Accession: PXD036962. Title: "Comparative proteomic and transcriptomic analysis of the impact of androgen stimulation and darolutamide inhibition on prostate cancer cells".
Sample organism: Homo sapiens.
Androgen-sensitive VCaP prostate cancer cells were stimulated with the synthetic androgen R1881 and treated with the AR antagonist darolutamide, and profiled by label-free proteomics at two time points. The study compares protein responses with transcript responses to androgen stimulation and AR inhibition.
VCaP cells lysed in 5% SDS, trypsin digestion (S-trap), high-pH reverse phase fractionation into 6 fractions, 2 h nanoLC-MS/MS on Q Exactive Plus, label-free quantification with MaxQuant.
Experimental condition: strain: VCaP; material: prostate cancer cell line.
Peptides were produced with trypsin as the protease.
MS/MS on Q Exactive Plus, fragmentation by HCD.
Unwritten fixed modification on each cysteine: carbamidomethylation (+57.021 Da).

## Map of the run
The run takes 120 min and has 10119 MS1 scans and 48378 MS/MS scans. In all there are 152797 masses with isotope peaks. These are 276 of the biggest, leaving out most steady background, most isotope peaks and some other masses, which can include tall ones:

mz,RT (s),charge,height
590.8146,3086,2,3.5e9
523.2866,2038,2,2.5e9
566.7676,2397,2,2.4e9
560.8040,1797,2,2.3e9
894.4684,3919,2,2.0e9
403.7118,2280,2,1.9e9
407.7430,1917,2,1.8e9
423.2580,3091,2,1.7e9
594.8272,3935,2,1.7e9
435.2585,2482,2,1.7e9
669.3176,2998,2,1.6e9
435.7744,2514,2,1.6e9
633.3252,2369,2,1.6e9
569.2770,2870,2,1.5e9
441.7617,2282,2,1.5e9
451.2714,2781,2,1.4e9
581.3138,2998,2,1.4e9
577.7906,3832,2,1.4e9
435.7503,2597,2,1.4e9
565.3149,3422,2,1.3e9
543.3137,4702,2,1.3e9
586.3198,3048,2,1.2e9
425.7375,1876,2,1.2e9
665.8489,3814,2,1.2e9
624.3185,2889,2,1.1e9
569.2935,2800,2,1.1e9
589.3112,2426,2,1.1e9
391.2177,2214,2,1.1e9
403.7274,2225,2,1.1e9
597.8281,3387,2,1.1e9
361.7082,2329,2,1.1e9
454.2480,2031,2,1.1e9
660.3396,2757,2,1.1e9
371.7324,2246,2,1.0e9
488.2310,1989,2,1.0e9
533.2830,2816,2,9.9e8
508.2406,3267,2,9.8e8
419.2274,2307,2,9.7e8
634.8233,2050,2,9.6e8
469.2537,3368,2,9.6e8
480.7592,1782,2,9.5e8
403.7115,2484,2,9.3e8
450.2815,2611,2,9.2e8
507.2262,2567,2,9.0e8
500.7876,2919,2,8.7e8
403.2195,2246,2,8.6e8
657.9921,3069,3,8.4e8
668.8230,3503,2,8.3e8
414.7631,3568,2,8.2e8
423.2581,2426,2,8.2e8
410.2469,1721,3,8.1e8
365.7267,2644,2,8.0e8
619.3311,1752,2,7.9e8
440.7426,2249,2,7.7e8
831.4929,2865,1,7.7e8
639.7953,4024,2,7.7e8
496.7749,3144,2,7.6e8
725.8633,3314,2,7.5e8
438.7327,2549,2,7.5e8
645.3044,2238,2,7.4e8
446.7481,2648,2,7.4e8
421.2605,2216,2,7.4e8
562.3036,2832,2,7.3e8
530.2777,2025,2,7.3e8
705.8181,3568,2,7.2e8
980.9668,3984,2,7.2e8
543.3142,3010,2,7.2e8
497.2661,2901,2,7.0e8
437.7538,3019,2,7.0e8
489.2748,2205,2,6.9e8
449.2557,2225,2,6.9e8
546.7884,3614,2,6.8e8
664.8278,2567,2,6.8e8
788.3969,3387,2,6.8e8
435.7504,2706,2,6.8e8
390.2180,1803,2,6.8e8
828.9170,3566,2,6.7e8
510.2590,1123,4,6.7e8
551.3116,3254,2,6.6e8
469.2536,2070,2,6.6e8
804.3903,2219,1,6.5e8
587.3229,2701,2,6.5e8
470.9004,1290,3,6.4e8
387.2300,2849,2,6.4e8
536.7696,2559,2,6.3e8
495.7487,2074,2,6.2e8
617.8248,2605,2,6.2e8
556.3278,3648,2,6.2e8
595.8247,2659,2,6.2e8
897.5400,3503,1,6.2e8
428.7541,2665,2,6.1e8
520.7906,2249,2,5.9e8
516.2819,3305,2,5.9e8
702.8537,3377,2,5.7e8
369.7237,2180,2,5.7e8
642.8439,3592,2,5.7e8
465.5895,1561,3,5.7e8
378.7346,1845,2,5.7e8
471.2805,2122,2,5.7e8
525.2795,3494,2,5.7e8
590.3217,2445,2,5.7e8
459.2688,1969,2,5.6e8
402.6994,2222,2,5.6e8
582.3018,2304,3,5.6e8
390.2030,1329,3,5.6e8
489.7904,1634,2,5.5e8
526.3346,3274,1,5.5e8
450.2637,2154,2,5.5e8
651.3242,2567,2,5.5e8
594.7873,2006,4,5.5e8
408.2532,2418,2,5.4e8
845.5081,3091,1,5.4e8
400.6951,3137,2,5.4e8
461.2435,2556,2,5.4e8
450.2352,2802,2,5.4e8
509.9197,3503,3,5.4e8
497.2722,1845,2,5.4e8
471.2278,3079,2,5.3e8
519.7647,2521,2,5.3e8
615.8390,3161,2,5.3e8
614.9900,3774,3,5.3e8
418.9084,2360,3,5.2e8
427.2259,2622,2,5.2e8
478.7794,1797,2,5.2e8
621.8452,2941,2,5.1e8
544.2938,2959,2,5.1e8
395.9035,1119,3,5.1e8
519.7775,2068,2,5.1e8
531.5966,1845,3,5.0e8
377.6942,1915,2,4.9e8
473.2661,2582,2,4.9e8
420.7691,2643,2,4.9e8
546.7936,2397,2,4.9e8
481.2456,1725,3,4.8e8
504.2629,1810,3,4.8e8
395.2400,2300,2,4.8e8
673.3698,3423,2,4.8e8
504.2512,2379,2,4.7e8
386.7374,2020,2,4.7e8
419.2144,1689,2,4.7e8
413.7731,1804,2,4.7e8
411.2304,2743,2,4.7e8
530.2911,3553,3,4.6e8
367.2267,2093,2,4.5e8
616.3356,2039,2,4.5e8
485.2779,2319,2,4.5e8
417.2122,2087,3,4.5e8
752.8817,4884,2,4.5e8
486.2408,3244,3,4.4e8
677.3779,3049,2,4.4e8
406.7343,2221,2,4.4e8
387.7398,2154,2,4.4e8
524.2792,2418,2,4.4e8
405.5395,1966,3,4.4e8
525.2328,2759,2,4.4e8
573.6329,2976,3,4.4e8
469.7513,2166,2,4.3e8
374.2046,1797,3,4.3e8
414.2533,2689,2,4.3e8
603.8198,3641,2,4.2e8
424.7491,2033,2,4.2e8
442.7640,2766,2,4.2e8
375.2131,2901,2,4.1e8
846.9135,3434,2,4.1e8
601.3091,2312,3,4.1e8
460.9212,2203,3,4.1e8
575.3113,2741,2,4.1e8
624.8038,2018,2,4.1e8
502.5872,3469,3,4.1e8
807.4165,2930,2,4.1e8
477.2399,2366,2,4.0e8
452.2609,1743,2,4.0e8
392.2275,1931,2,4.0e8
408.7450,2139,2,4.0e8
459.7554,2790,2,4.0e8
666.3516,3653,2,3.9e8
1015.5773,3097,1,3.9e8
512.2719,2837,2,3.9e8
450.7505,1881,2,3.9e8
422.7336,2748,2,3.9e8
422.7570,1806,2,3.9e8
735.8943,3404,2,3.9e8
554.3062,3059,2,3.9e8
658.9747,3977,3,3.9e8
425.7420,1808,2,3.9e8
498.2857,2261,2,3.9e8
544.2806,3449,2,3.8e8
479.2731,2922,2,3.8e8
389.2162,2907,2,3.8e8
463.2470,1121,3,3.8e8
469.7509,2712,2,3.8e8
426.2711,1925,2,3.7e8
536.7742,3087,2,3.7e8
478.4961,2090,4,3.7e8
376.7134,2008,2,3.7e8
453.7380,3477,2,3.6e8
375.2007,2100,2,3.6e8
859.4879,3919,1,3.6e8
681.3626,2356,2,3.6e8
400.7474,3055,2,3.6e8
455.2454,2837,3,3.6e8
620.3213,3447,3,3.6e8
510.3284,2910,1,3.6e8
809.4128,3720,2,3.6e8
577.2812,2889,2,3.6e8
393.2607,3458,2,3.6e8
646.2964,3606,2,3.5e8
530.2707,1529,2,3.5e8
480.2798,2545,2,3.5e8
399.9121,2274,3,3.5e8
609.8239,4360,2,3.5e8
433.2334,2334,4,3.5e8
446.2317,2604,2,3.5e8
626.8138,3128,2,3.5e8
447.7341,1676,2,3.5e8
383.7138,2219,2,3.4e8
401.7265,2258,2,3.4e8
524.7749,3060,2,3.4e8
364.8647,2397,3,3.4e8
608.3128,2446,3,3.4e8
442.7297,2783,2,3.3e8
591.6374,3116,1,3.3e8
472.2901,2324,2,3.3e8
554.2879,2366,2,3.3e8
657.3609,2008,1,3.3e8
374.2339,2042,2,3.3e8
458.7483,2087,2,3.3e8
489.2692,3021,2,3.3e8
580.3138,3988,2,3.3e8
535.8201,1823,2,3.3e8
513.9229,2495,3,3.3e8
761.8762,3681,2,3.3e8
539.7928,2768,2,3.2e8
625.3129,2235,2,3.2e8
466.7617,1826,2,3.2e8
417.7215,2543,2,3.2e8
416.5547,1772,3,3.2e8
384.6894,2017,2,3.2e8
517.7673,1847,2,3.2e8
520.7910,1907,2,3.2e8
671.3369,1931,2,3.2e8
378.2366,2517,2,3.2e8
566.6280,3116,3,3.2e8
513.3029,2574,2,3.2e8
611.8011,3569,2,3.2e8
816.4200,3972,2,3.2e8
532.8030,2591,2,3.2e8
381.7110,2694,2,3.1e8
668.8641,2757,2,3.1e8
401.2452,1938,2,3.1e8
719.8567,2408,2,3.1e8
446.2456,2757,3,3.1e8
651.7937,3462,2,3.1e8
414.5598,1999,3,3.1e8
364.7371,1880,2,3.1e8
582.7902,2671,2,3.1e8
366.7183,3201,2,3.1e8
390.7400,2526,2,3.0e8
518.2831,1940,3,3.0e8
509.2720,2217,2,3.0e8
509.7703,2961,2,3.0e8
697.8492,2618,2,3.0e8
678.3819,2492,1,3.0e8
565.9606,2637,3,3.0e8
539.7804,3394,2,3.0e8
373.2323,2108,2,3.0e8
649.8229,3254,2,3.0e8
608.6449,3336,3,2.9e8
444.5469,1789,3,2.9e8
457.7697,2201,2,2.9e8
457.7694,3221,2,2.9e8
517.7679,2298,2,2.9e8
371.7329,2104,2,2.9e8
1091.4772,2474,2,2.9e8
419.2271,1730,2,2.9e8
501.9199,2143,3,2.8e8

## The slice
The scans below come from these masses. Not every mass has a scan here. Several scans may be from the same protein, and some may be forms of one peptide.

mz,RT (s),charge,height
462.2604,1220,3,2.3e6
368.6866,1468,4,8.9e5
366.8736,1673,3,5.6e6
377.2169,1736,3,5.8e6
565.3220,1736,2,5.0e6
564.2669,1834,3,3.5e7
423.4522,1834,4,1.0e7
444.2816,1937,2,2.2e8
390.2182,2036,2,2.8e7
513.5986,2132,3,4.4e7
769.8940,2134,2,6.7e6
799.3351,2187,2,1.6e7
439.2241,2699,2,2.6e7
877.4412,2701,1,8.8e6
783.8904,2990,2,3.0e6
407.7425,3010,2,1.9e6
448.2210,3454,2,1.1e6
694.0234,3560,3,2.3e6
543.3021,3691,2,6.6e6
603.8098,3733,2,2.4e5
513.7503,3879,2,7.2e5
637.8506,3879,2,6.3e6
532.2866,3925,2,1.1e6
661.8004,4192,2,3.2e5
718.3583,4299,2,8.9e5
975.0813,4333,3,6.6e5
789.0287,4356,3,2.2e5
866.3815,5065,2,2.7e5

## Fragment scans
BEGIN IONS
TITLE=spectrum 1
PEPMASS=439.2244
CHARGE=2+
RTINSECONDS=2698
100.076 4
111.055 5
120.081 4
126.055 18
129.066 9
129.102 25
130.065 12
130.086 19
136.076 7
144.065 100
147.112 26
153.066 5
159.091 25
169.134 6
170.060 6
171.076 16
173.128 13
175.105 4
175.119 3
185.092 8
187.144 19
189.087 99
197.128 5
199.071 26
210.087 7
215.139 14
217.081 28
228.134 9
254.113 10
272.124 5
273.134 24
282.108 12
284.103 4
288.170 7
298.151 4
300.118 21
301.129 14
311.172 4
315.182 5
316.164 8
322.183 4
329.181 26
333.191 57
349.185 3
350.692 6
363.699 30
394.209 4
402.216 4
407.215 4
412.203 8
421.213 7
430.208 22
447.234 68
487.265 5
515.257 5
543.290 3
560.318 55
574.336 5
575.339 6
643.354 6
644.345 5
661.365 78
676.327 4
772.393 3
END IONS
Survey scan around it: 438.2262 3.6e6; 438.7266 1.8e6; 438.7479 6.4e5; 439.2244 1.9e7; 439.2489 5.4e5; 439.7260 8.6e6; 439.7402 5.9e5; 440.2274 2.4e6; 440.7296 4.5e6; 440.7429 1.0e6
Assigned peaks:
  147.112 y1
  333.191 y2
  447.234 y3
  560.318 y4
  661.365 y5
  217.081 b2
  129.102 y1-H2O
  130.086 y1-NH3
  315.182 y2-H2O
  316.164 y2-NH3
  430.208 y3-NH3
  543.290 y4-NH3
  643.354 y5-H2O
  644.345 y5-NH3
  322.183 y5-H2O²⁺
  199.071 b2-H2O
  300.118 b3-H2O
  189.087 a2
  187.144 int. TL-CO
  197.128 int. TL-H2O
  215.139 int. TL
  228.134 int. LN
  273.134 int. NW-CO
  301.129 int. NW
  311.172 int. TLN-H2O
  329.181 int. TLN
  515.257 int. TLNW
  159.091 imm W
Assignment: DTTLNWK - 0.99
Source protein: Thymidylate kinase (DTYMK, P23919)

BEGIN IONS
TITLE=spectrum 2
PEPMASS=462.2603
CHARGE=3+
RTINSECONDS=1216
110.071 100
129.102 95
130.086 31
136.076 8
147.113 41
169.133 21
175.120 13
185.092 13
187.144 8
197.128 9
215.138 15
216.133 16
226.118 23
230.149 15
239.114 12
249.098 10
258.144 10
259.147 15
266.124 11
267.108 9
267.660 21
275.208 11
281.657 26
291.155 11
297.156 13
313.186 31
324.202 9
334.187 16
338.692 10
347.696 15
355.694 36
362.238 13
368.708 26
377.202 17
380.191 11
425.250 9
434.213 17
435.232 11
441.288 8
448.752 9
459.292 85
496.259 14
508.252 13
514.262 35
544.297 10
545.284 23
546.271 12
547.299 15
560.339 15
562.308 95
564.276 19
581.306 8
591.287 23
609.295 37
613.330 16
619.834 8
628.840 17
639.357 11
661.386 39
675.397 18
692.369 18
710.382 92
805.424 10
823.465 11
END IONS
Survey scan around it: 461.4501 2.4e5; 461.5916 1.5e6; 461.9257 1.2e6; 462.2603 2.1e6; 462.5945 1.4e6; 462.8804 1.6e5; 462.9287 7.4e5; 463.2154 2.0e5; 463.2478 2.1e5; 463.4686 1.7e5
Assigned peaks:
  147.113 y1
  377.202 y3
  514.262 y4
  613.330 y5
  710.382 y6
  355.694 y6²⁺
  823.465 y7
  628.840 y11²⁺
  425.250 b4
  562.308 b5
  281.657 b5²⁺
  675.397 b6
  619.834 b11²⁺
  129.102 y1-H2O
  130.086 y1-NH3
  258.144 y2-H2O
  692.369 y6-H2O
  544.297 b5-H2O
  545.284 b5-NH3
  169.133 int. PV-CO
  197.128 int. PV
  226.118 int. PQ
  239.114 int. HT
  297.156 int. PQA
  334.187 int. PVH
  434.213 int. PQAH
  435.232 int. PVHT
  547.299 int. PQAHL
  564.276 int. PVHTE
  110.071 imm H
Assignment: KPQAHLPVHTEK - 0.99
Source protein: Trafficking protein particle complex subunit 8 (TRAPPC8, Q9Y2L5)

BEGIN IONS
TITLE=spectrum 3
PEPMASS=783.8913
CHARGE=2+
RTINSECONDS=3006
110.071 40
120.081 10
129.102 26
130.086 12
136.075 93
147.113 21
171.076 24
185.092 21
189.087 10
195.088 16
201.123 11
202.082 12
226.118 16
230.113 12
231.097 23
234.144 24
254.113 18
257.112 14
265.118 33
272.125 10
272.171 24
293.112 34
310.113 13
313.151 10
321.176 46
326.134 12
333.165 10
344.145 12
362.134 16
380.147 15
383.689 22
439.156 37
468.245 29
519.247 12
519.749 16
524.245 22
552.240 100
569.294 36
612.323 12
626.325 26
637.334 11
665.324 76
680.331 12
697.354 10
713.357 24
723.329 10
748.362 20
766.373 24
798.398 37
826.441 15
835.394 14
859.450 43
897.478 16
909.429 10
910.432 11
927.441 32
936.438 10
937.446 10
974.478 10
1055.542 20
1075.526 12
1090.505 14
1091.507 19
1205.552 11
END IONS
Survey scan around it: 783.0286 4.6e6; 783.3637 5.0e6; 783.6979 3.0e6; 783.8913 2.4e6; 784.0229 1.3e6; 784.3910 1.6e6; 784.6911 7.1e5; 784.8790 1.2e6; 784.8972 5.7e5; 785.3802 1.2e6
Assigned peaks:
  147.113 y1
  626.325 y6
  713.357 y7
  826.441 y8
  897.478 y9
  1055.542 y11
  612.323 y13²⁺
  257.112 b2
  344.145 b3
  129.102 y1-H2O
  130.086 y1-NH3
  326.134 b3-H2O
  723.329 b8-H2O
  110.071 imm H
Assignment: [+27.9949]-LDSPAGTALSPSGHTK - 0.80
Source protein: Pyrroline-5-carboxylate reductase 1, mitochondrial (PYCR1, P32322), if the peptide is right

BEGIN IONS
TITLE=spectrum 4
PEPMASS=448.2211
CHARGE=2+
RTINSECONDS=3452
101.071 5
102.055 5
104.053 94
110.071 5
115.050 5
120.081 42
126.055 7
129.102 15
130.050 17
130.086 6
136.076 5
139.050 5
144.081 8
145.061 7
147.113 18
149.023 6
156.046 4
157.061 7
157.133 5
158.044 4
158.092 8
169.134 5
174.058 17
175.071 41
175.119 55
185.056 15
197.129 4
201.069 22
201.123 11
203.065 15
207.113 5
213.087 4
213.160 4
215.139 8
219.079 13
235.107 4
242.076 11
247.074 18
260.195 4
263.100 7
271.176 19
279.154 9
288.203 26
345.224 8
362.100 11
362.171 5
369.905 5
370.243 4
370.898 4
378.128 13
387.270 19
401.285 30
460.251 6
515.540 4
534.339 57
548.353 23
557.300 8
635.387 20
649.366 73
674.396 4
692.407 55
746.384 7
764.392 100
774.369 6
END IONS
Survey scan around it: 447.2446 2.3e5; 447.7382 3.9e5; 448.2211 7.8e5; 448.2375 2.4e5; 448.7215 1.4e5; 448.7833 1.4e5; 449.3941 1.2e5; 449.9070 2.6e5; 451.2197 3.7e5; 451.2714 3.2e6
Assigned peaks:
  175.119 y1
  288.203 y2
  387.270 y3
  534.339 y4
  649.366 y5
  764.392 y6
  247.074 b2
  362.100 b3
  158.092 y1-NH3
  271.176 y2-NH3
  370.243 y3-NH3
  746.384 y6-H2O
  219.079 a2
  213.160 int. VL
  235.107 int. DF-CO
  263.100 int. DF
  362.171 int. DFV
  378.128 int. DDF
  104.053 imm M
  120.081 imm F
Assignment: MDDFVLR - 0.99
Source protein: SID1 transmembrane family member 2 (SIDT2, Q8NBJ9)

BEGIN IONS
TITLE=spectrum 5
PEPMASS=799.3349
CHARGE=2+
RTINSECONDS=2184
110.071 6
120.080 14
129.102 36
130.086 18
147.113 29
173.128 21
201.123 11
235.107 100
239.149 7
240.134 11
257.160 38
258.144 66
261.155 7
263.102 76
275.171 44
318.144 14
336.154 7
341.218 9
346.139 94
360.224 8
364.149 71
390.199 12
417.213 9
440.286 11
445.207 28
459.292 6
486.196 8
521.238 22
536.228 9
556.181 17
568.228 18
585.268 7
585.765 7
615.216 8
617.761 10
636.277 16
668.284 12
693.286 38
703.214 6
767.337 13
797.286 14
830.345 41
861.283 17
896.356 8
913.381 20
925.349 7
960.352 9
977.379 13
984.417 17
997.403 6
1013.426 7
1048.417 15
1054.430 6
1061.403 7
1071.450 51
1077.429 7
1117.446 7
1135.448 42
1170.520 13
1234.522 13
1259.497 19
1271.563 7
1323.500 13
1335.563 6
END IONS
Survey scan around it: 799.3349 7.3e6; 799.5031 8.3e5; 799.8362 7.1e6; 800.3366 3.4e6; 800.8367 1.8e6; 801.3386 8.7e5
Assigned peaks:
  147.113 y1
  275.171 y2
  390.199 y3
  521.238 y4
  693.286 y6
  830.345 y7
  977.379 y8
  1048.417 y9
  1135.448 y10
  568.228 y10²⁺
  1234.522 y11
  617.761 y11²⁺
  1335.563 y12
  668.284 y12²⁺
  263.102 b2
  364.149 b3
  1077.429 b10
  1323.500 b12
  129.102 y1-H2O
  130.086 y1-NH3
  257.160 y2-H2O
  258.144 y2-NH3
  913.381 y8-CH4SO
  960.352 y8-NH3
  984.417 y9-CH4SO
  1071.450 y10-CH4SO
  1117.446 y10-H2O
  536.228 y10-CH4SO²⁺
  1170.520 y11-CH4SO
  585.765 y11-CH4SO²⁺
  1271.563 y12-CH4SO
  346.139 b3-H2O
  445.207 b4-H2O
  1013.426 b10-CH4SO
  1259.497 b12-CH4SO
  235.107 a2
  336.154 a3
  767.337 precursor-CH4SO²⁺
  173.128 int. TV-CO
  201.123 int. TV
  110.071 imm H
  120.080 imm F
Assignment: DFTVSAM[+15.9949]HGDMDQK - 0.99
Source protein: Eukaryotic initiation factor 4A-I (EIF4A1, P60842)

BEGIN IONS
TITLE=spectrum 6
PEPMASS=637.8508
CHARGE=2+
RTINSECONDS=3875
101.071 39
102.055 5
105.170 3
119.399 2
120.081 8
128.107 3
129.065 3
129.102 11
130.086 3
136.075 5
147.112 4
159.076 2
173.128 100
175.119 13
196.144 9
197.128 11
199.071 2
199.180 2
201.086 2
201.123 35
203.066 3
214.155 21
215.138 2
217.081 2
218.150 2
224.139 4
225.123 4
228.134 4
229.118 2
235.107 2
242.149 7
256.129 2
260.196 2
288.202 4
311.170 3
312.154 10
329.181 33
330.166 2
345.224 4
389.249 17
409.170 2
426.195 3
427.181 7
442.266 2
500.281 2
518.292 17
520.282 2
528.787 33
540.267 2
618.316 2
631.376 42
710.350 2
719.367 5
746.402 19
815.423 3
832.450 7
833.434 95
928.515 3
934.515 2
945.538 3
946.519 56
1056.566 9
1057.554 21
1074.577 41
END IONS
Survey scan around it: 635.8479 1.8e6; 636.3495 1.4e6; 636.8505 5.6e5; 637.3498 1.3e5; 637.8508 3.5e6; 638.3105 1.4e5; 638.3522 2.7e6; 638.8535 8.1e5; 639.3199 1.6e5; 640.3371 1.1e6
Assigned peaks:
  175.119 y1
  288.202 y2
  389.249 y3
  518.292 y4
  631.376 y5
  746.402 y6
  833.434 y7
  946.519 y8
  1074.577 y9
  201.123 b2
  329.181 b3
  442.266 b4
  500.281 y4-H2O
  815.423 y7-H2O
  928.515 y8-H2O
  1056.566 y9-H2O
  1057.554 y9-NH3
  528.787 y9-H2O²⁺
  311.170 b3-H2O
  312.154 b3-NH3
  173.128 a2
  197.128 int. TL-H2O
  203.066 int. SD
  214.155 int. QI-CO
  215.138 int. TL
  228.134 int. VQ
  229.118 int. DL
  242.149 int. QI
  101.071 imm Q
  102.055 imm E
Assignment: TVQISDLETLR - 0.99
Source protein: Protein arginine N-methyltransferase 2 (PRMT2, P55345)

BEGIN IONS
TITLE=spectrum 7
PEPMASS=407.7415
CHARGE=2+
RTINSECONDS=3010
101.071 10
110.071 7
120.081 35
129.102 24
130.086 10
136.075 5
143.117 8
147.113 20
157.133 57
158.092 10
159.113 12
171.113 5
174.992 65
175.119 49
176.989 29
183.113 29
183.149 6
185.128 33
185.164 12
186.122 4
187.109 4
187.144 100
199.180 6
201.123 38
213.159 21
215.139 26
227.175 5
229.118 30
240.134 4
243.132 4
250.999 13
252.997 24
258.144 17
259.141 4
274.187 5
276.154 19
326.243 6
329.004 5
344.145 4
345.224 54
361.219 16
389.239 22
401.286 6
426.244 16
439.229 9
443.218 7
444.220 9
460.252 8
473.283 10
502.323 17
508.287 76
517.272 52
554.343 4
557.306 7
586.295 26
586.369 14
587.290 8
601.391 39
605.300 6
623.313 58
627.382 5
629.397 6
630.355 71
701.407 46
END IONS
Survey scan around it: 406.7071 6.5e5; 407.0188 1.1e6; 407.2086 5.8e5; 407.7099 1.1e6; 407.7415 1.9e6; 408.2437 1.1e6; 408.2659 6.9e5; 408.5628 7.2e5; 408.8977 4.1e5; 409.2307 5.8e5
Assigned peaks:
  175.119 y1
  345.224 y3
  473.283 y4
  586.369 y5
  229.118 b2
  158.092 y1-NH3
  201.123 a2
  101.071 imm Q
Assignment: LDLQGIR - 0.55; VEQLAVR - 0.30
The fragments do not clearly separate these candidates.
Source protein: Protein canopy homolog 2 (CNPY2, Q9Y2B0) (or a close relative), if the peptide is right

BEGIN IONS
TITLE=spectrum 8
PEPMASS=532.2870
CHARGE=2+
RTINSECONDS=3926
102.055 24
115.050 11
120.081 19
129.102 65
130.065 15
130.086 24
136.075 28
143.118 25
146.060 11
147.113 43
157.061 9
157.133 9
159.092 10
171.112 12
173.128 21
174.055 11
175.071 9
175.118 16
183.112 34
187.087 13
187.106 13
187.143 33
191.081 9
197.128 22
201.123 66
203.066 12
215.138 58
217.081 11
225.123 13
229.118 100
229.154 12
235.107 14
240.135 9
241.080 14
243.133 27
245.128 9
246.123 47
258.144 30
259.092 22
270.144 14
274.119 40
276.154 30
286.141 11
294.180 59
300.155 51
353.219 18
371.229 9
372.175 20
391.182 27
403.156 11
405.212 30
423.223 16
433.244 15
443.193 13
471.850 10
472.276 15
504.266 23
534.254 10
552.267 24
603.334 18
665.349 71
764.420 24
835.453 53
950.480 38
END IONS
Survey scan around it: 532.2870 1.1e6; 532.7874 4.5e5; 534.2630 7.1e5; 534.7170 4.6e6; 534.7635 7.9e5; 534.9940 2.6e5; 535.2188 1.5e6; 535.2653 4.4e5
Assigned peaks:
  147.113 y1
  294.180 y2
  423.223 y3
  552.267 y4
  665.349 y5
  764.420 y6
  835.453 y7
  950.480 y8
  229.118 b2
  300.155 b3
  129.102 y1-H2O
  130.086 y1-NH3
  405.212 y3-H2O
  534.254 y4-H2O
  201.123 a2
  286.141 int. DAV
  372.175 int. LEE
  102.055 imm E
  120.081 imm F
Assignment: LDAVLEEFK - 0.99
Source protein: Metal transporter CNNM3 (CNNM3, Q8NE01)

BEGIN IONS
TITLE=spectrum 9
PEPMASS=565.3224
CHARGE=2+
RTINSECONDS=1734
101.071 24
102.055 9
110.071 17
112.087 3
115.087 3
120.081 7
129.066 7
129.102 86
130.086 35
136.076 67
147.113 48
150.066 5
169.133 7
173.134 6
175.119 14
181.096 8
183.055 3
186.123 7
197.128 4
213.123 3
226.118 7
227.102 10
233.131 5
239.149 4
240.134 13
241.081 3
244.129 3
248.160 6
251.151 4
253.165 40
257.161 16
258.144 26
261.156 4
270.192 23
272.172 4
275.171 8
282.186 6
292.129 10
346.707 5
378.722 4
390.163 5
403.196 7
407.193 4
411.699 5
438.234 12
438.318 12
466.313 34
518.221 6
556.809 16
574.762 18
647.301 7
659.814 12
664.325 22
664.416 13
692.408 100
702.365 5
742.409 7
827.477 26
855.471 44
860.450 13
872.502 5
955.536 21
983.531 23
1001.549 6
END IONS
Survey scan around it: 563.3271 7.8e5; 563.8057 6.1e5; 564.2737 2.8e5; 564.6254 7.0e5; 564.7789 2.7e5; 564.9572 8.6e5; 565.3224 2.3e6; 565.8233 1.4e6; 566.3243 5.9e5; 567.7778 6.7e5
Assigned peaks:
  147.113 y1
  275.171 y2
  438.234 y3
  664.325 y5
  860.450 y7
  270.192 b2
  466.313 b4
  282.186 b5²⁺
  692.408 b6
  346.707 b6²⁺
  855.471 b7
  983.531 b8
  129.102 y1-H2O
  130.086 y1-NH3
  257.161 y2-H2O
  258.144 y2-NH3
  647.301 y5-NH3
  253.165 b2-NH3
  438.318 a4
  664.416 a6
  827.477 a7
  955.536 a8
  556.809 precursor-NH3²⁺
  169.133 int. PV-CO
  197.128 int. PV
  227.102 int. PE
  292.129 int. YQ
  390.163 int. PEY
  518.221 int. PEYQ
  101.071 imm Q
  102.055 imm E
  112.087 imm R-NH3
  136.076 imm Y
Assignment: IRPVPEYQK - 0.99
Source protein: Alkyldihydroxyacetonephosphate synthase, peroxisomal (AGPS, O00116)

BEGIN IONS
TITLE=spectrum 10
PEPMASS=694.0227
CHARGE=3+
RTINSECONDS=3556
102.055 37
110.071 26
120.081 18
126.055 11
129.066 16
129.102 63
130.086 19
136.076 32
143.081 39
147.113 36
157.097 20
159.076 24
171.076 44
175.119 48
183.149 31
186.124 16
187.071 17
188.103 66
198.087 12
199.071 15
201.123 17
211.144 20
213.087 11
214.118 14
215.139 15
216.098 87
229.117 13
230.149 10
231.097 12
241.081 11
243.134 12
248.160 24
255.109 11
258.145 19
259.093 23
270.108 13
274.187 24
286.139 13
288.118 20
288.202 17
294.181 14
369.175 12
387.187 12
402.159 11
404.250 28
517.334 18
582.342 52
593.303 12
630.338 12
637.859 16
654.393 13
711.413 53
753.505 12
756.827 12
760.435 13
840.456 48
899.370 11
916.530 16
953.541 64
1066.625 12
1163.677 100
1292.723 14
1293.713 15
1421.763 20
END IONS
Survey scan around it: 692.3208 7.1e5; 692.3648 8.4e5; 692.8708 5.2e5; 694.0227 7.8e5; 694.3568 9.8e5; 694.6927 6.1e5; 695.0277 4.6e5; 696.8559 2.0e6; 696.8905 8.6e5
Assigned peaks:
  147.113 y1
  248.160 y2
  404.250 y4
  517.334 y5
  654.393 y6
  711.413 y7
  840.456 y8
  953.541 y9
  1066.625 y10
  1163.677 y11
  582.342 y11²⁺
  1292.723 y12
  1421.763 y13
  216.098 b2
  402.159 b4
  129.102 y1-H2O
  130.086 y1-NH3
  230.149 y2-H2O
  637.859 y12-H2O²⁺
  198.087 b2-H2O
  199.071 b2-NH3
  255.109 b3-H2O
  899.370 b9-H2O
  188.103 a2
  157.097 int. GV
  159.076 int. TG
  183.149 int. PI-CO
  187.071 int. GE
  201.123 int. VT
  211.144 int. PI
  213.087 int. ET-H2O
  215.139 int. LE-CO
  229.117 int. VE
  231.097 int. ET
  241.081 int. EE-H2O
  243.134 int. LE
  258.145 int. TGV
  259.093 int. EE
  270.108 int. TGE-H2O
  286.139 int. GVE
  288.118 int. TGE
  387.187 int. ETGV
  102.055 imm E
  110.071 imm H
Assignment: NTGETGVEEPILEGHLGVTK - 0.99
Source protein: Ubiquitin carboxyl-terminal hydrolase 9Y (USP9Y, O00507)

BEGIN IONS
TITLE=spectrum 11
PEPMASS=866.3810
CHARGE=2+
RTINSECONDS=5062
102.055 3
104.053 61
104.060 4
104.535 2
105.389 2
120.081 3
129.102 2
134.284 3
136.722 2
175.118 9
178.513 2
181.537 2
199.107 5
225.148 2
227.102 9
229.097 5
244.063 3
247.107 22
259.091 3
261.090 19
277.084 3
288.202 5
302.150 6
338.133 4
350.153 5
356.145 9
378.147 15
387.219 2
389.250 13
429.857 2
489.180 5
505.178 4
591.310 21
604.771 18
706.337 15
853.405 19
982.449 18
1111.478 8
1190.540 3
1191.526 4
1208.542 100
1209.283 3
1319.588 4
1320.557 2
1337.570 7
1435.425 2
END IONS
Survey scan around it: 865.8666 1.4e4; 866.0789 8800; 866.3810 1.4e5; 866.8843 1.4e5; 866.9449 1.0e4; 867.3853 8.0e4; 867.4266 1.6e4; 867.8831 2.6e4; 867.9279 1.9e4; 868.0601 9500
Assigned peaks: no ion series assigned
Assignment: not identified

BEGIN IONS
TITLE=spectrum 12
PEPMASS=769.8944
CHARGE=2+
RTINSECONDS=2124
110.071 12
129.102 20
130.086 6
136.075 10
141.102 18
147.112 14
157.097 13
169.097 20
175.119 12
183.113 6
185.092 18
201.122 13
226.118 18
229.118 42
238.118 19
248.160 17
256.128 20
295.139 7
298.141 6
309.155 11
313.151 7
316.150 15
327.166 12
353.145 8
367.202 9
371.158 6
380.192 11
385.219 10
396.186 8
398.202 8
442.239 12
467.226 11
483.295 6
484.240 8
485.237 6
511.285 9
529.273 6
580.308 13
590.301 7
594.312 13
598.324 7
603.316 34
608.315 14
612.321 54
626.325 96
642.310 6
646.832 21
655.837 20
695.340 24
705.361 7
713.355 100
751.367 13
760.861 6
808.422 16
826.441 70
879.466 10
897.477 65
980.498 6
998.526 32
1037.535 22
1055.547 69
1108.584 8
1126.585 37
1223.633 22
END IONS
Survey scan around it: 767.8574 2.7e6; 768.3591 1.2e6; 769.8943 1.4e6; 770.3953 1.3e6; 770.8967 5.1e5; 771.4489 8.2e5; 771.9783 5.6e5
Assigned peaks:
  147.112 y1
  248.160 y2
  385.219 y3
  442.239 y4
  529.273 y5
  626.325 y6
  897.477 y9
  998.526 y10
  1055.547 y11
  1126.585 y12
  1223.633 y13
  612.321 y13²⁺
  655.837 y14²⁺
  229.118 b2
  316.150 b3
  484.240 b5
  642.310 b7
  129.102 y1-H2O
  130.086 y1-NH3
  608.315 y6-H2O
  879.466 y9-H2O
  1037.535 y11-H2O
  603.316 y13-H2O²⁺
  646.832 y14-H2O²⁺
  298.141 b3-H2O
  695.340 b8-H2O
  808.422 b9-H2O
  201.122 a2
  141.102 int. PA-CO
  157.097 int. SP-CO
  169.097 int. PA
  185.092 int. SP
  226.118 int. PAG
  238.118 int. SPA-H2O
  256.128 int. SPA
  313.151 int. SPAG
  327.166 int. PAGT
  371.158 int. DSPA
  398.202 int. PAGTA
  511.285 int. PAGTAL
  110.071 imm H
Assignment: LDSPAGTALSPSGHTK - 0.99
Source protein: Pyrroline-5-carboxylate reductase 1, mitochondrial (PYCR1, P32322)

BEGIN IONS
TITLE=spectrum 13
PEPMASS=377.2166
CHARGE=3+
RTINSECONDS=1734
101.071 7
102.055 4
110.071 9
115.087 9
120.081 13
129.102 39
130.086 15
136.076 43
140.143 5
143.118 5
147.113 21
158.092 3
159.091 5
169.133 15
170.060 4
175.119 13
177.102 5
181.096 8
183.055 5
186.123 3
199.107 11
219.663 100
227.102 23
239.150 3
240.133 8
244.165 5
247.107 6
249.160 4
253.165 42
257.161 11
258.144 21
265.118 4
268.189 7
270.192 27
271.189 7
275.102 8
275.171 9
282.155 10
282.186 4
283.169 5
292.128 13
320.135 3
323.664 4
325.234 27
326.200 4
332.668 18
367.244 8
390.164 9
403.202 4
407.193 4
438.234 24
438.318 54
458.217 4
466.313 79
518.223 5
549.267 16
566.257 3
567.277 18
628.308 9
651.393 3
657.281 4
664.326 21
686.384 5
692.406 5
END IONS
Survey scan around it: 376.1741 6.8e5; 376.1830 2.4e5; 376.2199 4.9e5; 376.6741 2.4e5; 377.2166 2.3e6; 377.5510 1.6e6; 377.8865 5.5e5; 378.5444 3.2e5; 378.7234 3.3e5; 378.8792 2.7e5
The same neutral mass as scan 9, at another charge and at about the same time. The peaks in common include scan 9's b2, b4, b5²⁺, b6, y1, y2, y3 and y5.
Assigned peaks:
  147.113 y1
  275.171 y2
  438.234 y3
  567.277 y4
  664.326 y5
  332.668 y5²⁺
  270.192 b2
  367.244 b3
  466.313 b4
  282.186 b5²⁺
  692.406 b6
  129.102 y1-H2O
  130.086 y1-NH3
  257.161 y2-H2O
  258.144 y2-NH3
  549.267 y4-H2O
  323.664 y5-H2O²⁺
  253.165 b2-NH3
  175.119 b3-H2O²⁺
  438.318 a4
  199.107 int. PE-CO
  227.102 int. PE
  292.128 int. YQ
  390.164 int. PEY
  518.223 int. PEYQ
  101.071 imm Q
  102.055 imm E
  136.076 imm Y
Assignment: IRPVPEYQK - 0.99
Source protein: Alkyldihydroxyacetonephosphate synthase, peroxisomal (AGPS, O00116)

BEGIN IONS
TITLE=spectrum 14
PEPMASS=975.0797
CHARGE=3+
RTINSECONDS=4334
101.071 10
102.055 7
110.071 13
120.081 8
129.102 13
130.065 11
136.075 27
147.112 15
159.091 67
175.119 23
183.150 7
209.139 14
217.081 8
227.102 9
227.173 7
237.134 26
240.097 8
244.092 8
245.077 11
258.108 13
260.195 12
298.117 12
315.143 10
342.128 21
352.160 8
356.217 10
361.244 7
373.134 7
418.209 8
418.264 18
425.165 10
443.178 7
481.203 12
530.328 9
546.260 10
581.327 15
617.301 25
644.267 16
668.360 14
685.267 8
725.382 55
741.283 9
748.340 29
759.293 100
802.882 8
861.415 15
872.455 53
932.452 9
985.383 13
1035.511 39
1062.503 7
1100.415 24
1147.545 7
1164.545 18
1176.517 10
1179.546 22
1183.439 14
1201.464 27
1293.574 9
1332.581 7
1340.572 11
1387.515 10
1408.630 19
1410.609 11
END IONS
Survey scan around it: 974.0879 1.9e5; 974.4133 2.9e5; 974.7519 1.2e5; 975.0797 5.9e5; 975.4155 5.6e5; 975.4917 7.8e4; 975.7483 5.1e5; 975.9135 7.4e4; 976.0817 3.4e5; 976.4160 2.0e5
Assigned peaks:
  147.112 y1
  260.195 y2
  361.244 y3
  418.264 y4
  581.327 y5
  668.360 y6
  725.382 y7
  872.455 y8
  1035.511 y9
  1164.545 y10
  1408.630 y12
  237.134 b2
  352.160 b3
  481.203 b4
  644.267 b5
  759.293 b6
  985.383 b8
  1100.415 b9
  1201.464 b10
  129.102 y1-H2O
  741.283 b6-H2O
  685.267 b11-H2O²⁺
  209.139 a2
  217.081 int. DT
  227.102 int. PE
  244.092 int. QD
  245.077 int. DE
  315.143 int. WQ
  342.128 int. DPE
  373.134 int. QDE
  443.178 int. PEDT
  101.071 imm Q
  102.055 imm E
  110.071 imm H
  120.081 imm F
  136.075 imm Y
  159.091 imm W
Assignment: HVDEYDPEDTWQDEEYFGSYGTLK - 0.99
Source protein: Protein arginine N-methyltransferase 2 (PRMT2, P55345)

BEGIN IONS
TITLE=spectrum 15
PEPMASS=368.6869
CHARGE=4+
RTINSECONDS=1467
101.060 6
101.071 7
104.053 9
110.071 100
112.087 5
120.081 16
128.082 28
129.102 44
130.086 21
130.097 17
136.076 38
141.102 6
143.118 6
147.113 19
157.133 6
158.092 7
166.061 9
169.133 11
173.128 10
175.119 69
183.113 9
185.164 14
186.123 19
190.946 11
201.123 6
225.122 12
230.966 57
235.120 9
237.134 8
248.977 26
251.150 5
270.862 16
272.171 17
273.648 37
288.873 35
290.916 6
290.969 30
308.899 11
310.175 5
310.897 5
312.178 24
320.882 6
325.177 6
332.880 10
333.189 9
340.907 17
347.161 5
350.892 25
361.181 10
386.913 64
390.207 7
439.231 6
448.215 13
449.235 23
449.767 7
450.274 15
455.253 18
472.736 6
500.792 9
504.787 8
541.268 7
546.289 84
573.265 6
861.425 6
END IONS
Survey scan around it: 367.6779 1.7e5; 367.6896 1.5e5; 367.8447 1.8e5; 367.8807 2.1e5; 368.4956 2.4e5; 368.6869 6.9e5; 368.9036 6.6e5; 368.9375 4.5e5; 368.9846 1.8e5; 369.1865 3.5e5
Assigned peaks:
  175.119 y1
  312.178 y2
  449.235 y3
  225.122 y3²⁺
  546.289 y4
  273.648 y4²⁺
  861.425 y7
  573.265 y9²⁺
  158.092 y1-NH3
  541.268 y9-CH4SO²⁺
  310.175 b3-NH3
  104.053 imm M
  110.071 imm H
  112.087 imm R-NH3
Assignment: LNVHM[+15.9949]DSIPHHR - 0.99
Source protein: Thioredoxin reductase-like selenoprotein T (SELENOT, P62341)

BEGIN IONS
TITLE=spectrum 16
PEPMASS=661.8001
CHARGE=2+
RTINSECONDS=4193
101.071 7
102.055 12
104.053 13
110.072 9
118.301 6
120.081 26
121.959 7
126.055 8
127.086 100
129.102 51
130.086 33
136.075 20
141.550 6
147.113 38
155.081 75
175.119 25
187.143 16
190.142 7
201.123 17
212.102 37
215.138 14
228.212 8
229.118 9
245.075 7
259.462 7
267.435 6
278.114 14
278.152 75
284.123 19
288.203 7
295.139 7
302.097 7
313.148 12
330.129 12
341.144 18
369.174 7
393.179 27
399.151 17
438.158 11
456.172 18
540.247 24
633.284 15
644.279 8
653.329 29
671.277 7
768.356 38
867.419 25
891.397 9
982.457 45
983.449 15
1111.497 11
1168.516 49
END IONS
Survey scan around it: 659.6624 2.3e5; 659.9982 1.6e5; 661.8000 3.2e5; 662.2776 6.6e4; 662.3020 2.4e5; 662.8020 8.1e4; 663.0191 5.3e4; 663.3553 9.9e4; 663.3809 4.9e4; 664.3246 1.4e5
Assigned peaks:
  147.113 y1
  278.152 y2
  393.179 y3
  540.247 y4
  653.329 y5
  768.356 y6
  867.419 y7
  982.457 y8
  1111.497 y9
  1168.516 y10
  633.284 y11²⁺
  155.081 b2
  212.102 b3
  341.144 b4
  456.172 b5
  129.102 y1-H2O
  130.086 y1-NH3
  438.158 b5-H2O
  127.086 a2
  313.148 a4
  201.123 int. DL-CO
  229.118 int. DL
  245.075 int. ED
  284.123 int. PGE
  302.097 int. GED
  330.129 int. DVD
  399.151 int. PGED
  102.055 imm E
  104.053 imm M
  120.081 imm F
Assignment: GPGEDVDLFDMK - 0.99
Source protein: Centromere protein N (CENPN, Q96H22)

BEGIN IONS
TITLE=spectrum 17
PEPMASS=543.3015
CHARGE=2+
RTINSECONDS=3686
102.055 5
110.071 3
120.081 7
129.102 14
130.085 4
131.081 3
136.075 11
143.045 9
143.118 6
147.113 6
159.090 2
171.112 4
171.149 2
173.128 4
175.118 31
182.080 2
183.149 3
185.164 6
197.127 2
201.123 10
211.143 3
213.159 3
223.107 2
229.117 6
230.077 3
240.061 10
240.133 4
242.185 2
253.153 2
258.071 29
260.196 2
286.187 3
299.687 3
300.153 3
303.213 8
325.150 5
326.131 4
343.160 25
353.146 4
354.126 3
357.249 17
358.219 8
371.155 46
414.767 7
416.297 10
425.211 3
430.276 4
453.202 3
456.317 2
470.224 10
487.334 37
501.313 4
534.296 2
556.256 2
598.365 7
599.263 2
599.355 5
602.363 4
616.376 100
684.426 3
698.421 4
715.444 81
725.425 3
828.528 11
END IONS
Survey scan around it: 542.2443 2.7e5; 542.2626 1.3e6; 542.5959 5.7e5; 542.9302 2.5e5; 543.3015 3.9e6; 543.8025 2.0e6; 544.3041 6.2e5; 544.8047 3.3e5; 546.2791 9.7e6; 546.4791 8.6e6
Assigned peaks:
  175.118 y1
  303.213 y2
  416.297 y3
  487.334 y4
  616.376 y5
  715.444 y6
  828.528 y7
  414.767 y7²⁺
  143.045 b1
  258.071 b2
  371.155 b3
  470.224 b4
  599.263 b5
  286.187 y2-NH3
  598.365 y5-H2O
  599.355 y5-NH3
  299.687 y5-H2O²⁺
  698.421 y6-NH3
  240.061 b2-H2O
  353.146 b3-H2O
  354.126 b3-NH3
  453.202 b4-NH3
  230.077 a2
  343.160 a3
  534.296 precursor-H2O²⁺
  185.164 int. LV-CO
  201.123 int. DL-CO
  213.159 int. LV
  229.117 int. DL
  242.185 int. LK
  300.153 int. VEA
  102.055 imm E
Assignment: [+27.9949]-NDLVEALKR - 0.85
Source protein: F-actin-capping protein subunit beta (CAPZB, P47756)

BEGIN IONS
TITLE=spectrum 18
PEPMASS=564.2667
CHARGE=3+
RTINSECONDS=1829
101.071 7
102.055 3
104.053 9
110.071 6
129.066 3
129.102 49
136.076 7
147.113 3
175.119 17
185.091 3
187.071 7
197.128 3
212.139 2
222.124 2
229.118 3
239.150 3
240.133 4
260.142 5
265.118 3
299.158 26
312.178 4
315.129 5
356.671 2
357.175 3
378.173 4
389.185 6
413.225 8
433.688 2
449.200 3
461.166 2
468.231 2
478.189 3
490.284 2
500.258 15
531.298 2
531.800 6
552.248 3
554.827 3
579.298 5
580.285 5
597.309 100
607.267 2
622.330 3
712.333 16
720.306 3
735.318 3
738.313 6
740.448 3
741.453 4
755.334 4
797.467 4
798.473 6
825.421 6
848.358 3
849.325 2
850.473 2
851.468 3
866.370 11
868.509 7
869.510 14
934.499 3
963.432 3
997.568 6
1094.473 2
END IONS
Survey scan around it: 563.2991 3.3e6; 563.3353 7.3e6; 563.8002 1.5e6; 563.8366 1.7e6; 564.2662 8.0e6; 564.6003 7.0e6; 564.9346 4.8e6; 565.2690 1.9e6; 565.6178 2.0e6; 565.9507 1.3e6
Assigned peaks:
  175.119 y1
  312.178 y2
  413.225 y3
  500.258 y4
  597.309 y5
  299.158 y5²⁺
  712.333 y6
  356.671 y6²⁺
  825.421 y7
  260.142 b2
  389.185 b3
  552.248 b4
  738.313 b6
  866.370 b7
  433.688 b7²⁺
  1094.473 b9
  579.298 y5-H2O
  580.285 y5-NH3
  720.306 b6-H2O
  848.358 b7-H2O
  185.091 int. PS
  187.071 int. GE
  229.118 int. ID
  315.129 int. GEQ
  357.175 int. QID
  478.189 int. YGEQ
  101.071 imm Q
  102.055 imm E
  104.053 imm M
  110.071 imm H
  136.076 imm Y
Assignment: MKEYGEQIDPSTHR - 0.98
Source protein: Protein canopy homolog 2 (CNPY2, Q9Y2B0)

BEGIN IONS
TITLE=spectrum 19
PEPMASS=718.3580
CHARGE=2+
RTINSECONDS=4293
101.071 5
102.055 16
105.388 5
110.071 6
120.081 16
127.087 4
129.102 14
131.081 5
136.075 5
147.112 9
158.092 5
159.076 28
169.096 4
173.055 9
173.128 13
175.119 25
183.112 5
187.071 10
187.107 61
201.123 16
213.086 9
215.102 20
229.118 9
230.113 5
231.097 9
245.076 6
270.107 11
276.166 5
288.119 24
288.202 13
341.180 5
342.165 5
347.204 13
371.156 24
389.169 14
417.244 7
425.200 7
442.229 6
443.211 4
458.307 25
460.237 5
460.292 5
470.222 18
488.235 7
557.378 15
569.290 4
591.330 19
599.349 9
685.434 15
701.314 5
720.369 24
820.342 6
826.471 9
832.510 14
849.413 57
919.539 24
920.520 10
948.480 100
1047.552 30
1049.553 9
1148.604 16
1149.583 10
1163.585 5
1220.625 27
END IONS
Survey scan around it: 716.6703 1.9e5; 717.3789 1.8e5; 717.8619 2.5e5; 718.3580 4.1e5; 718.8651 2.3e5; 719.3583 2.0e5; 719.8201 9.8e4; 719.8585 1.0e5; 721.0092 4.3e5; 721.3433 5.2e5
Assigned peaks:
  175.119 y1
  276.166 y2
  347.204 y3
  460.292 y4
  591.330 y5
  720.369 y6
  849.413 y7
  948.480 y8
  1047.552 y9
  1148.604 y10
  159.076 b2
  288.119 b3
  389.169 b4
  488.235 b5
  158.092 y1-NH3
  270.107 b3-H2O
  371.156 b4-H2O
  470.222 b5-H2O
  569.290 b6-H2O
  131.081 a2
  460.237 a5
  173.128 int. TV-CO
  183.112 int. TV-H2O
  187.071 int. GE
  201.123 int. TV
  213.086 int. ET-H2O
  229.118 int. VE
  231.097 int. ET
  102.055 imm E
Assignment: TGETVVEEMIATR - 0.99
Source protein: PHD finger protein 3 (PHF3, Q92576)

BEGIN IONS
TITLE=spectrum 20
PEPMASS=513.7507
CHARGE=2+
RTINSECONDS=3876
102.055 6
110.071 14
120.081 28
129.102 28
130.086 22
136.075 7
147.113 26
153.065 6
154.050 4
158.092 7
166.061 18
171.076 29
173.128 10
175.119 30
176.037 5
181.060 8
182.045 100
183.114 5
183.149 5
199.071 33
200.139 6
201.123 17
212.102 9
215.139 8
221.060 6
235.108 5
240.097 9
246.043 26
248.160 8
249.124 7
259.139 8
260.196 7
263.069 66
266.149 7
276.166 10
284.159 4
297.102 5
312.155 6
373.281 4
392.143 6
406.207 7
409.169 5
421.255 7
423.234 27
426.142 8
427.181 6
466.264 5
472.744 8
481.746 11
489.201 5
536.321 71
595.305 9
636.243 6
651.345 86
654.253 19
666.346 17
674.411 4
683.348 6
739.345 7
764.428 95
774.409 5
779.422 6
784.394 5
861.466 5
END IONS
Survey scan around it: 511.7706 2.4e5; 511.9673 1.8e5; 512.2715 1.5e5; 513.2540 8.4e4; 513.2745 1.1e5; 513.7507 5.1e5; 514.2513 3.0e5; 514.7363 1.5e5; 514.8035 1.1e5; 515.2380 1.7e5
Assigned peaks:
  175.119 y1
  276.166 y2
  423.234 y3
  536.321 y4
  651.345 y5
  764.428 y6
  263.069 b2
  158.092 y1-NH3
  259.139 y2-NH3
  406.207 y3-NH3
  199.071 b2-CH4SO
  312.155 b3-CH4SO
  427.181 b4-CH4SO
  249.124 int. FT
  120.081 imm F
Assignment: DM[+15.9949]LDIFTR - 0.99
Source protein: Signal peptide peptidase-like 2B (SPPL2B, Q8TCT7)

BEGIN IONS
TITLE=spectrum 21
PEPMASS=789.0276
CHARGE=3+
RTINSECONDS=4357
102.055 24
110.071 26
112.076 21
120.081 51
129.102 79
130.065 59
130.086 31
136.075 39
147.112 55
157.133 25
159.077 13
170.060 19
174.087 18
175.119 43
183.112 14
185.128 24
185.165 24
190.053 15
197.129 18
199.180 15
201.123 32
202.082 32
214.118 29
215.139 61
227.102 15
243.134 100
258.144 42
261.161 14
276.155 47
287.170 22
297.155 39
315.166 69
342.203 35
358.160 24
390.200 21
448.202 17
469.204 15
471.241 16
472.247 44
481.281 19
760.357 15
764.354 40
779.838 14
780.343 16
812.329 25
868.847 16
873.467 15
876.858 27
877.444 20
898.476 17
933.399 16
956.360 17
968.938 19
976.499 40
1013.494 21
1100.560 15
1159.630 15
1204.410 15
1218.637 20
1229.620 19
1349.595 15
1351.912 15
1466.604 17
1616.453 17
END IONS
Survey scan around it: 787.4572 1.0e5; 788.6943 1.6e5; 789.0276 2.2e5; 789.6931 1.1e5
Assigned peaks:
  147.112 y1
  276.155 y2
  448.202 y4
  956.360 y8
  812.329 y15²⁺
  876.858 y16²⁺
  933.399 y17²⁺
  202.082 b2
  315.166 b3
  129.102 y1-H2O
  130.086 y1-NH3
  258.144 y2-H2O
  297.155 b3-H2O
  481.281 b5-H2O
  174.087 a2
  287.170 a3
  102.055 imm E
  110.071 imm H
  120.081 imm F
Assignment: NSILAIEGTGSDLHDDMFGDEK with an M+1 precursor - 0.90
Source protein: Ubiquitin carboxyl-terminal hydrolase 9Y (USP9Y, O00507)

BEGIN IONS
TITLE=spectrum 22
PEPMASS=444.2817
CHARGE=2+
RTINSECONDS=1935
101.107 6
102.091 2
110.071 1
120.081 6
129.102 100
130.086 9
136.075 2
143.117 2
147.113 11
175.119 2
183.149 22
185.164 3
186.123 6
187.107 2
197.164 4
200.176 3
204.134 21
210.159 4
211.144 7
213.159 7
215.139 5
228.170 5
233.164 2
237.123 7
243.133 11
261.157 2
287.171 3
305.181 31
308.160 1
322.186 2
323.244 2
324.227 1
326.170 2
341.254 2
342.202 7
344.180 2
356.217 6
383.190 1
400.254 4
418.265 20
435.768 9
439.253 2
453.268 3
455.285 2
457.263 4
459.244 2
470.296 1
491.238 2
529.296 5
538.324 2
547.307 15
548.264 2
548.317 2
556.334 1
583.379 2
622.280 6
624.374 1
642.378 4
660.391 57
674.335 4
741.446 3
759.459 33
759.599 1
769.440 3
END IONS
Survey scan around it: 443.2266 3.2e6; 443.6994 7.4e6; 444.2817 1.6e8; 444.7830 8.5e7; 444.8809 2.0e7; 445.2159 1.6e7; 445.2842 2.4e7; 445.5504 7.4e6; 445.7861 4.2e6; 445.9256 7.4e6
Assigned peaks:
  147.113 y1
  204.134 y2
  305.181 y3
  418.265 y4
  547.307 y5
  660.391 y6
  759.459 y7
  228.170 b2
  341.254 b3
  470.296 b4
  583.379 b5
  741.446 b7
  129.102 y1-H2O
  130.086 y1-NH3
  186.123 y2-H2O
  187.107 y2-NH3
  287.171 y3-H2O
  400.254 y4-H2O
  529.296 y5-H2O
  642.378 y6-H2O
  322.186 y6-NH3²⁺
  210.159 b2-H2O
  211.144 b2-NH3
  323.244 b3-H2O
  324.227 b3-NH3
  453.268 b4-NH3
  101.107 a1
  200.176 a2
  435.768 precursor-NH3²⁺
  185.164 int. VL-CO
  213.159 int. VL
  215.139 int. LT
  243.133 int. LE
  326.170 int. ELT-H2O
  342.202 int. VLE
  344.180 int. ELT
  356.217 int. LEL
  455.285 int. VLEL
  457.263 int. LELT
Assignment: KVLELTGK - 0.99
Source protein: Glutamine amidotransferase-like class 1 domain-containing protein 3, mitochondrial (GATD3, P0DPI2)

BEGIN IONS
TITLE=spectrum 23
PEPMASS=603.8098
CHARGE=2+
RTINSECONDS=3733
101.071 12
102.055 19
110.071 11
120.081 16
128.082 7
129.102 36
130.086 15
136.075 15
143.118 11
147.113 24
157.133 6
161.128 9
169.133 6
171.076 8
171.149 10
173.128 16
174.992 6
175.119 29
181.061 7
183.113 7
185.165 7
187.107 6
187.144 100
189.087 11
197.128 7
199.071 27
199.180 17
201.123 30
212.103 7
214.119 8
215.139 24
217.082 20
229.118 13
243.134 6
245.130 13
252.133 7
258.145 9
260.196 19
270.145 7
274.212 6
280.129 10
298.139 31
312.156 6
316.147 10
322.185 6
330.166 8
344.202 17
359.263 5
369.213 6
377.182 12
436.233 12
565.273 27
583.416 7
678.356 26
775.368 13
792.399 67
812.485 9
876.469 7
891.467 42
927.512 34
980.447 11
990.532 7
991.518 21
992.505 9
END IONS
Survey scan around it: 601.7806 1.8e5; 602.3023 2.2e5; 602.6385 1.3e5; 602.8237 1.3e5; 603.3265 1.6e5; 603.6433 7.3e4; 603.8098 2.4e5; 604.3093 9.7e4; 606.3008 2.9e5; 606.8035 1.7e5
Assigned peaks:
  175.119 y1
  322.185 y2
  436.233 y3
  565.273 y4
  678.356 y5
  792.399 y6
  891.467 y7
  990.532 y8
  217.082 b2
  316.147 b3
  775.368 y6-NH3
  199.071 b2-H2O
  298.139 b3-H2O
  102.055 a1
  189.087 a2
  120.081 imm F
Assignment: ESVVNLENFR - 0.99
Source protein: Death-associated protein kinase 2 (DAPK2, Q9UIK4)

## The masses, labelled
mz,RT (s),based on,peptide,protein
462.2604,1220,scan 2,KPQAHLPVHTEK,TRAPPC8
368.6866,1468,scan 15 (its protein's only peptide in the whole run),LNVHM[+15.9949]DSIPHHR,SELENOT (rests on one peptide)
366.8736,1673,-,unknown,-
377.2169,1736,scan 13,IRPVPEYQK,AGPS
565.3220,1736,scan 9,IRPVPEYQK,AGPS
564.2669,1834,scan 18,MKEYGEQIDPSTHR,CNPY2
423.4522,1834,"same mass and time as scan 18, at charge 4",MKEYGEQIDPSTHR,CNPY2
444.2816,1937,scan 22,KVLELTGK,GATD3
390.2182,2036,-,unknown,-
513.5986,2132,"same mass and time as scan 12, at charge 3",LDSPAGTALSPSGHTK,PYCR1
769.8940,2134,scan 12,LDSPAGTALSPSGHTK,PYCR1
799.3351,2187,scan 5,DFTVSAM[+15.9949]HGDMDQK,EIF4A1
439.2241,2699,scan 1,DTTLNWK,DTYMK
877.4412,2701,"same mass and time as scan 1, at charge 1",DTTLNWK,DTYMK
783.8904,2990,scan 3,[+27.9949]-LDSPAGTALSPSGHTK (uncertain),"PYCR1, if the peptide is right"
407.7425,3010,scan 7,LDLQGIR (uncertain),"CNPY2 (or a close relative), if the peptide is right"
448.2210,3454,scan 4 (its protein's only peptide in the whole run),MDDFVLR,SIDT2 (rests on one peptide)
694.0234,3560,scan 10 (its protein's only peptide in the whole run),NTGETGVEEPILEGHLGVTK,USP9Y (rests on one peptide)
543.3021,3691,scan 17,[+27.9949]-NDLVEALKR,CAPZB
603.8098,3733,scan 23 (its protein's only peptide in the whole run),ESVVNLENFR,DAPK2 (rests on one peptide)
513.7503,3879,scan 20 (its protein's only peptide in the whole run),DM[+15.9949]LDIFTR,SPPL2B (rests on one peptide)
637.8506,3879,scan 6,TVQISDLETLR,PRMT2
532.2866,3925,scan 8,LDAVLEEFK,CNNM3
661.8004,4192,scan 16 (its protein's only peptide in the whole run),GPGEDVDLFDMK,CENPN (rests on one peptide)
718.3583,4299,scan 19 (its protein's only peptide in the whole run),TGETVVEEMIATR,PHF3 (rests on one peptide)
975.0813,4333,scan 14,HVDEYDPEDTWQDEEYFGSYGTLK,PRMT2
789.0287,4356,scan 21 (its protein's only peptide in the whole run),NSILAIEGTGSDLHDDMFGDEK with an M+1 precursor,USP9Y (rests on one peptide)
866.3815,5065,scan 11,unknown,-

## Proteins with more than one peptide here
- Scans 6 and 14: 2 peptides of Protein arginine N-methyltransferase 2 (PRMT2, P55345). These scans cover residues 87-110 and 313-323 of its 433 residues.
- Scans 10 and 21: 2 peptides of Ubiquitin carboxyl-terminal hydrolase 9Y (USP9Y, O00507). These scans cover residues 1418-1437 and 1585-1606 of its 2555 residues.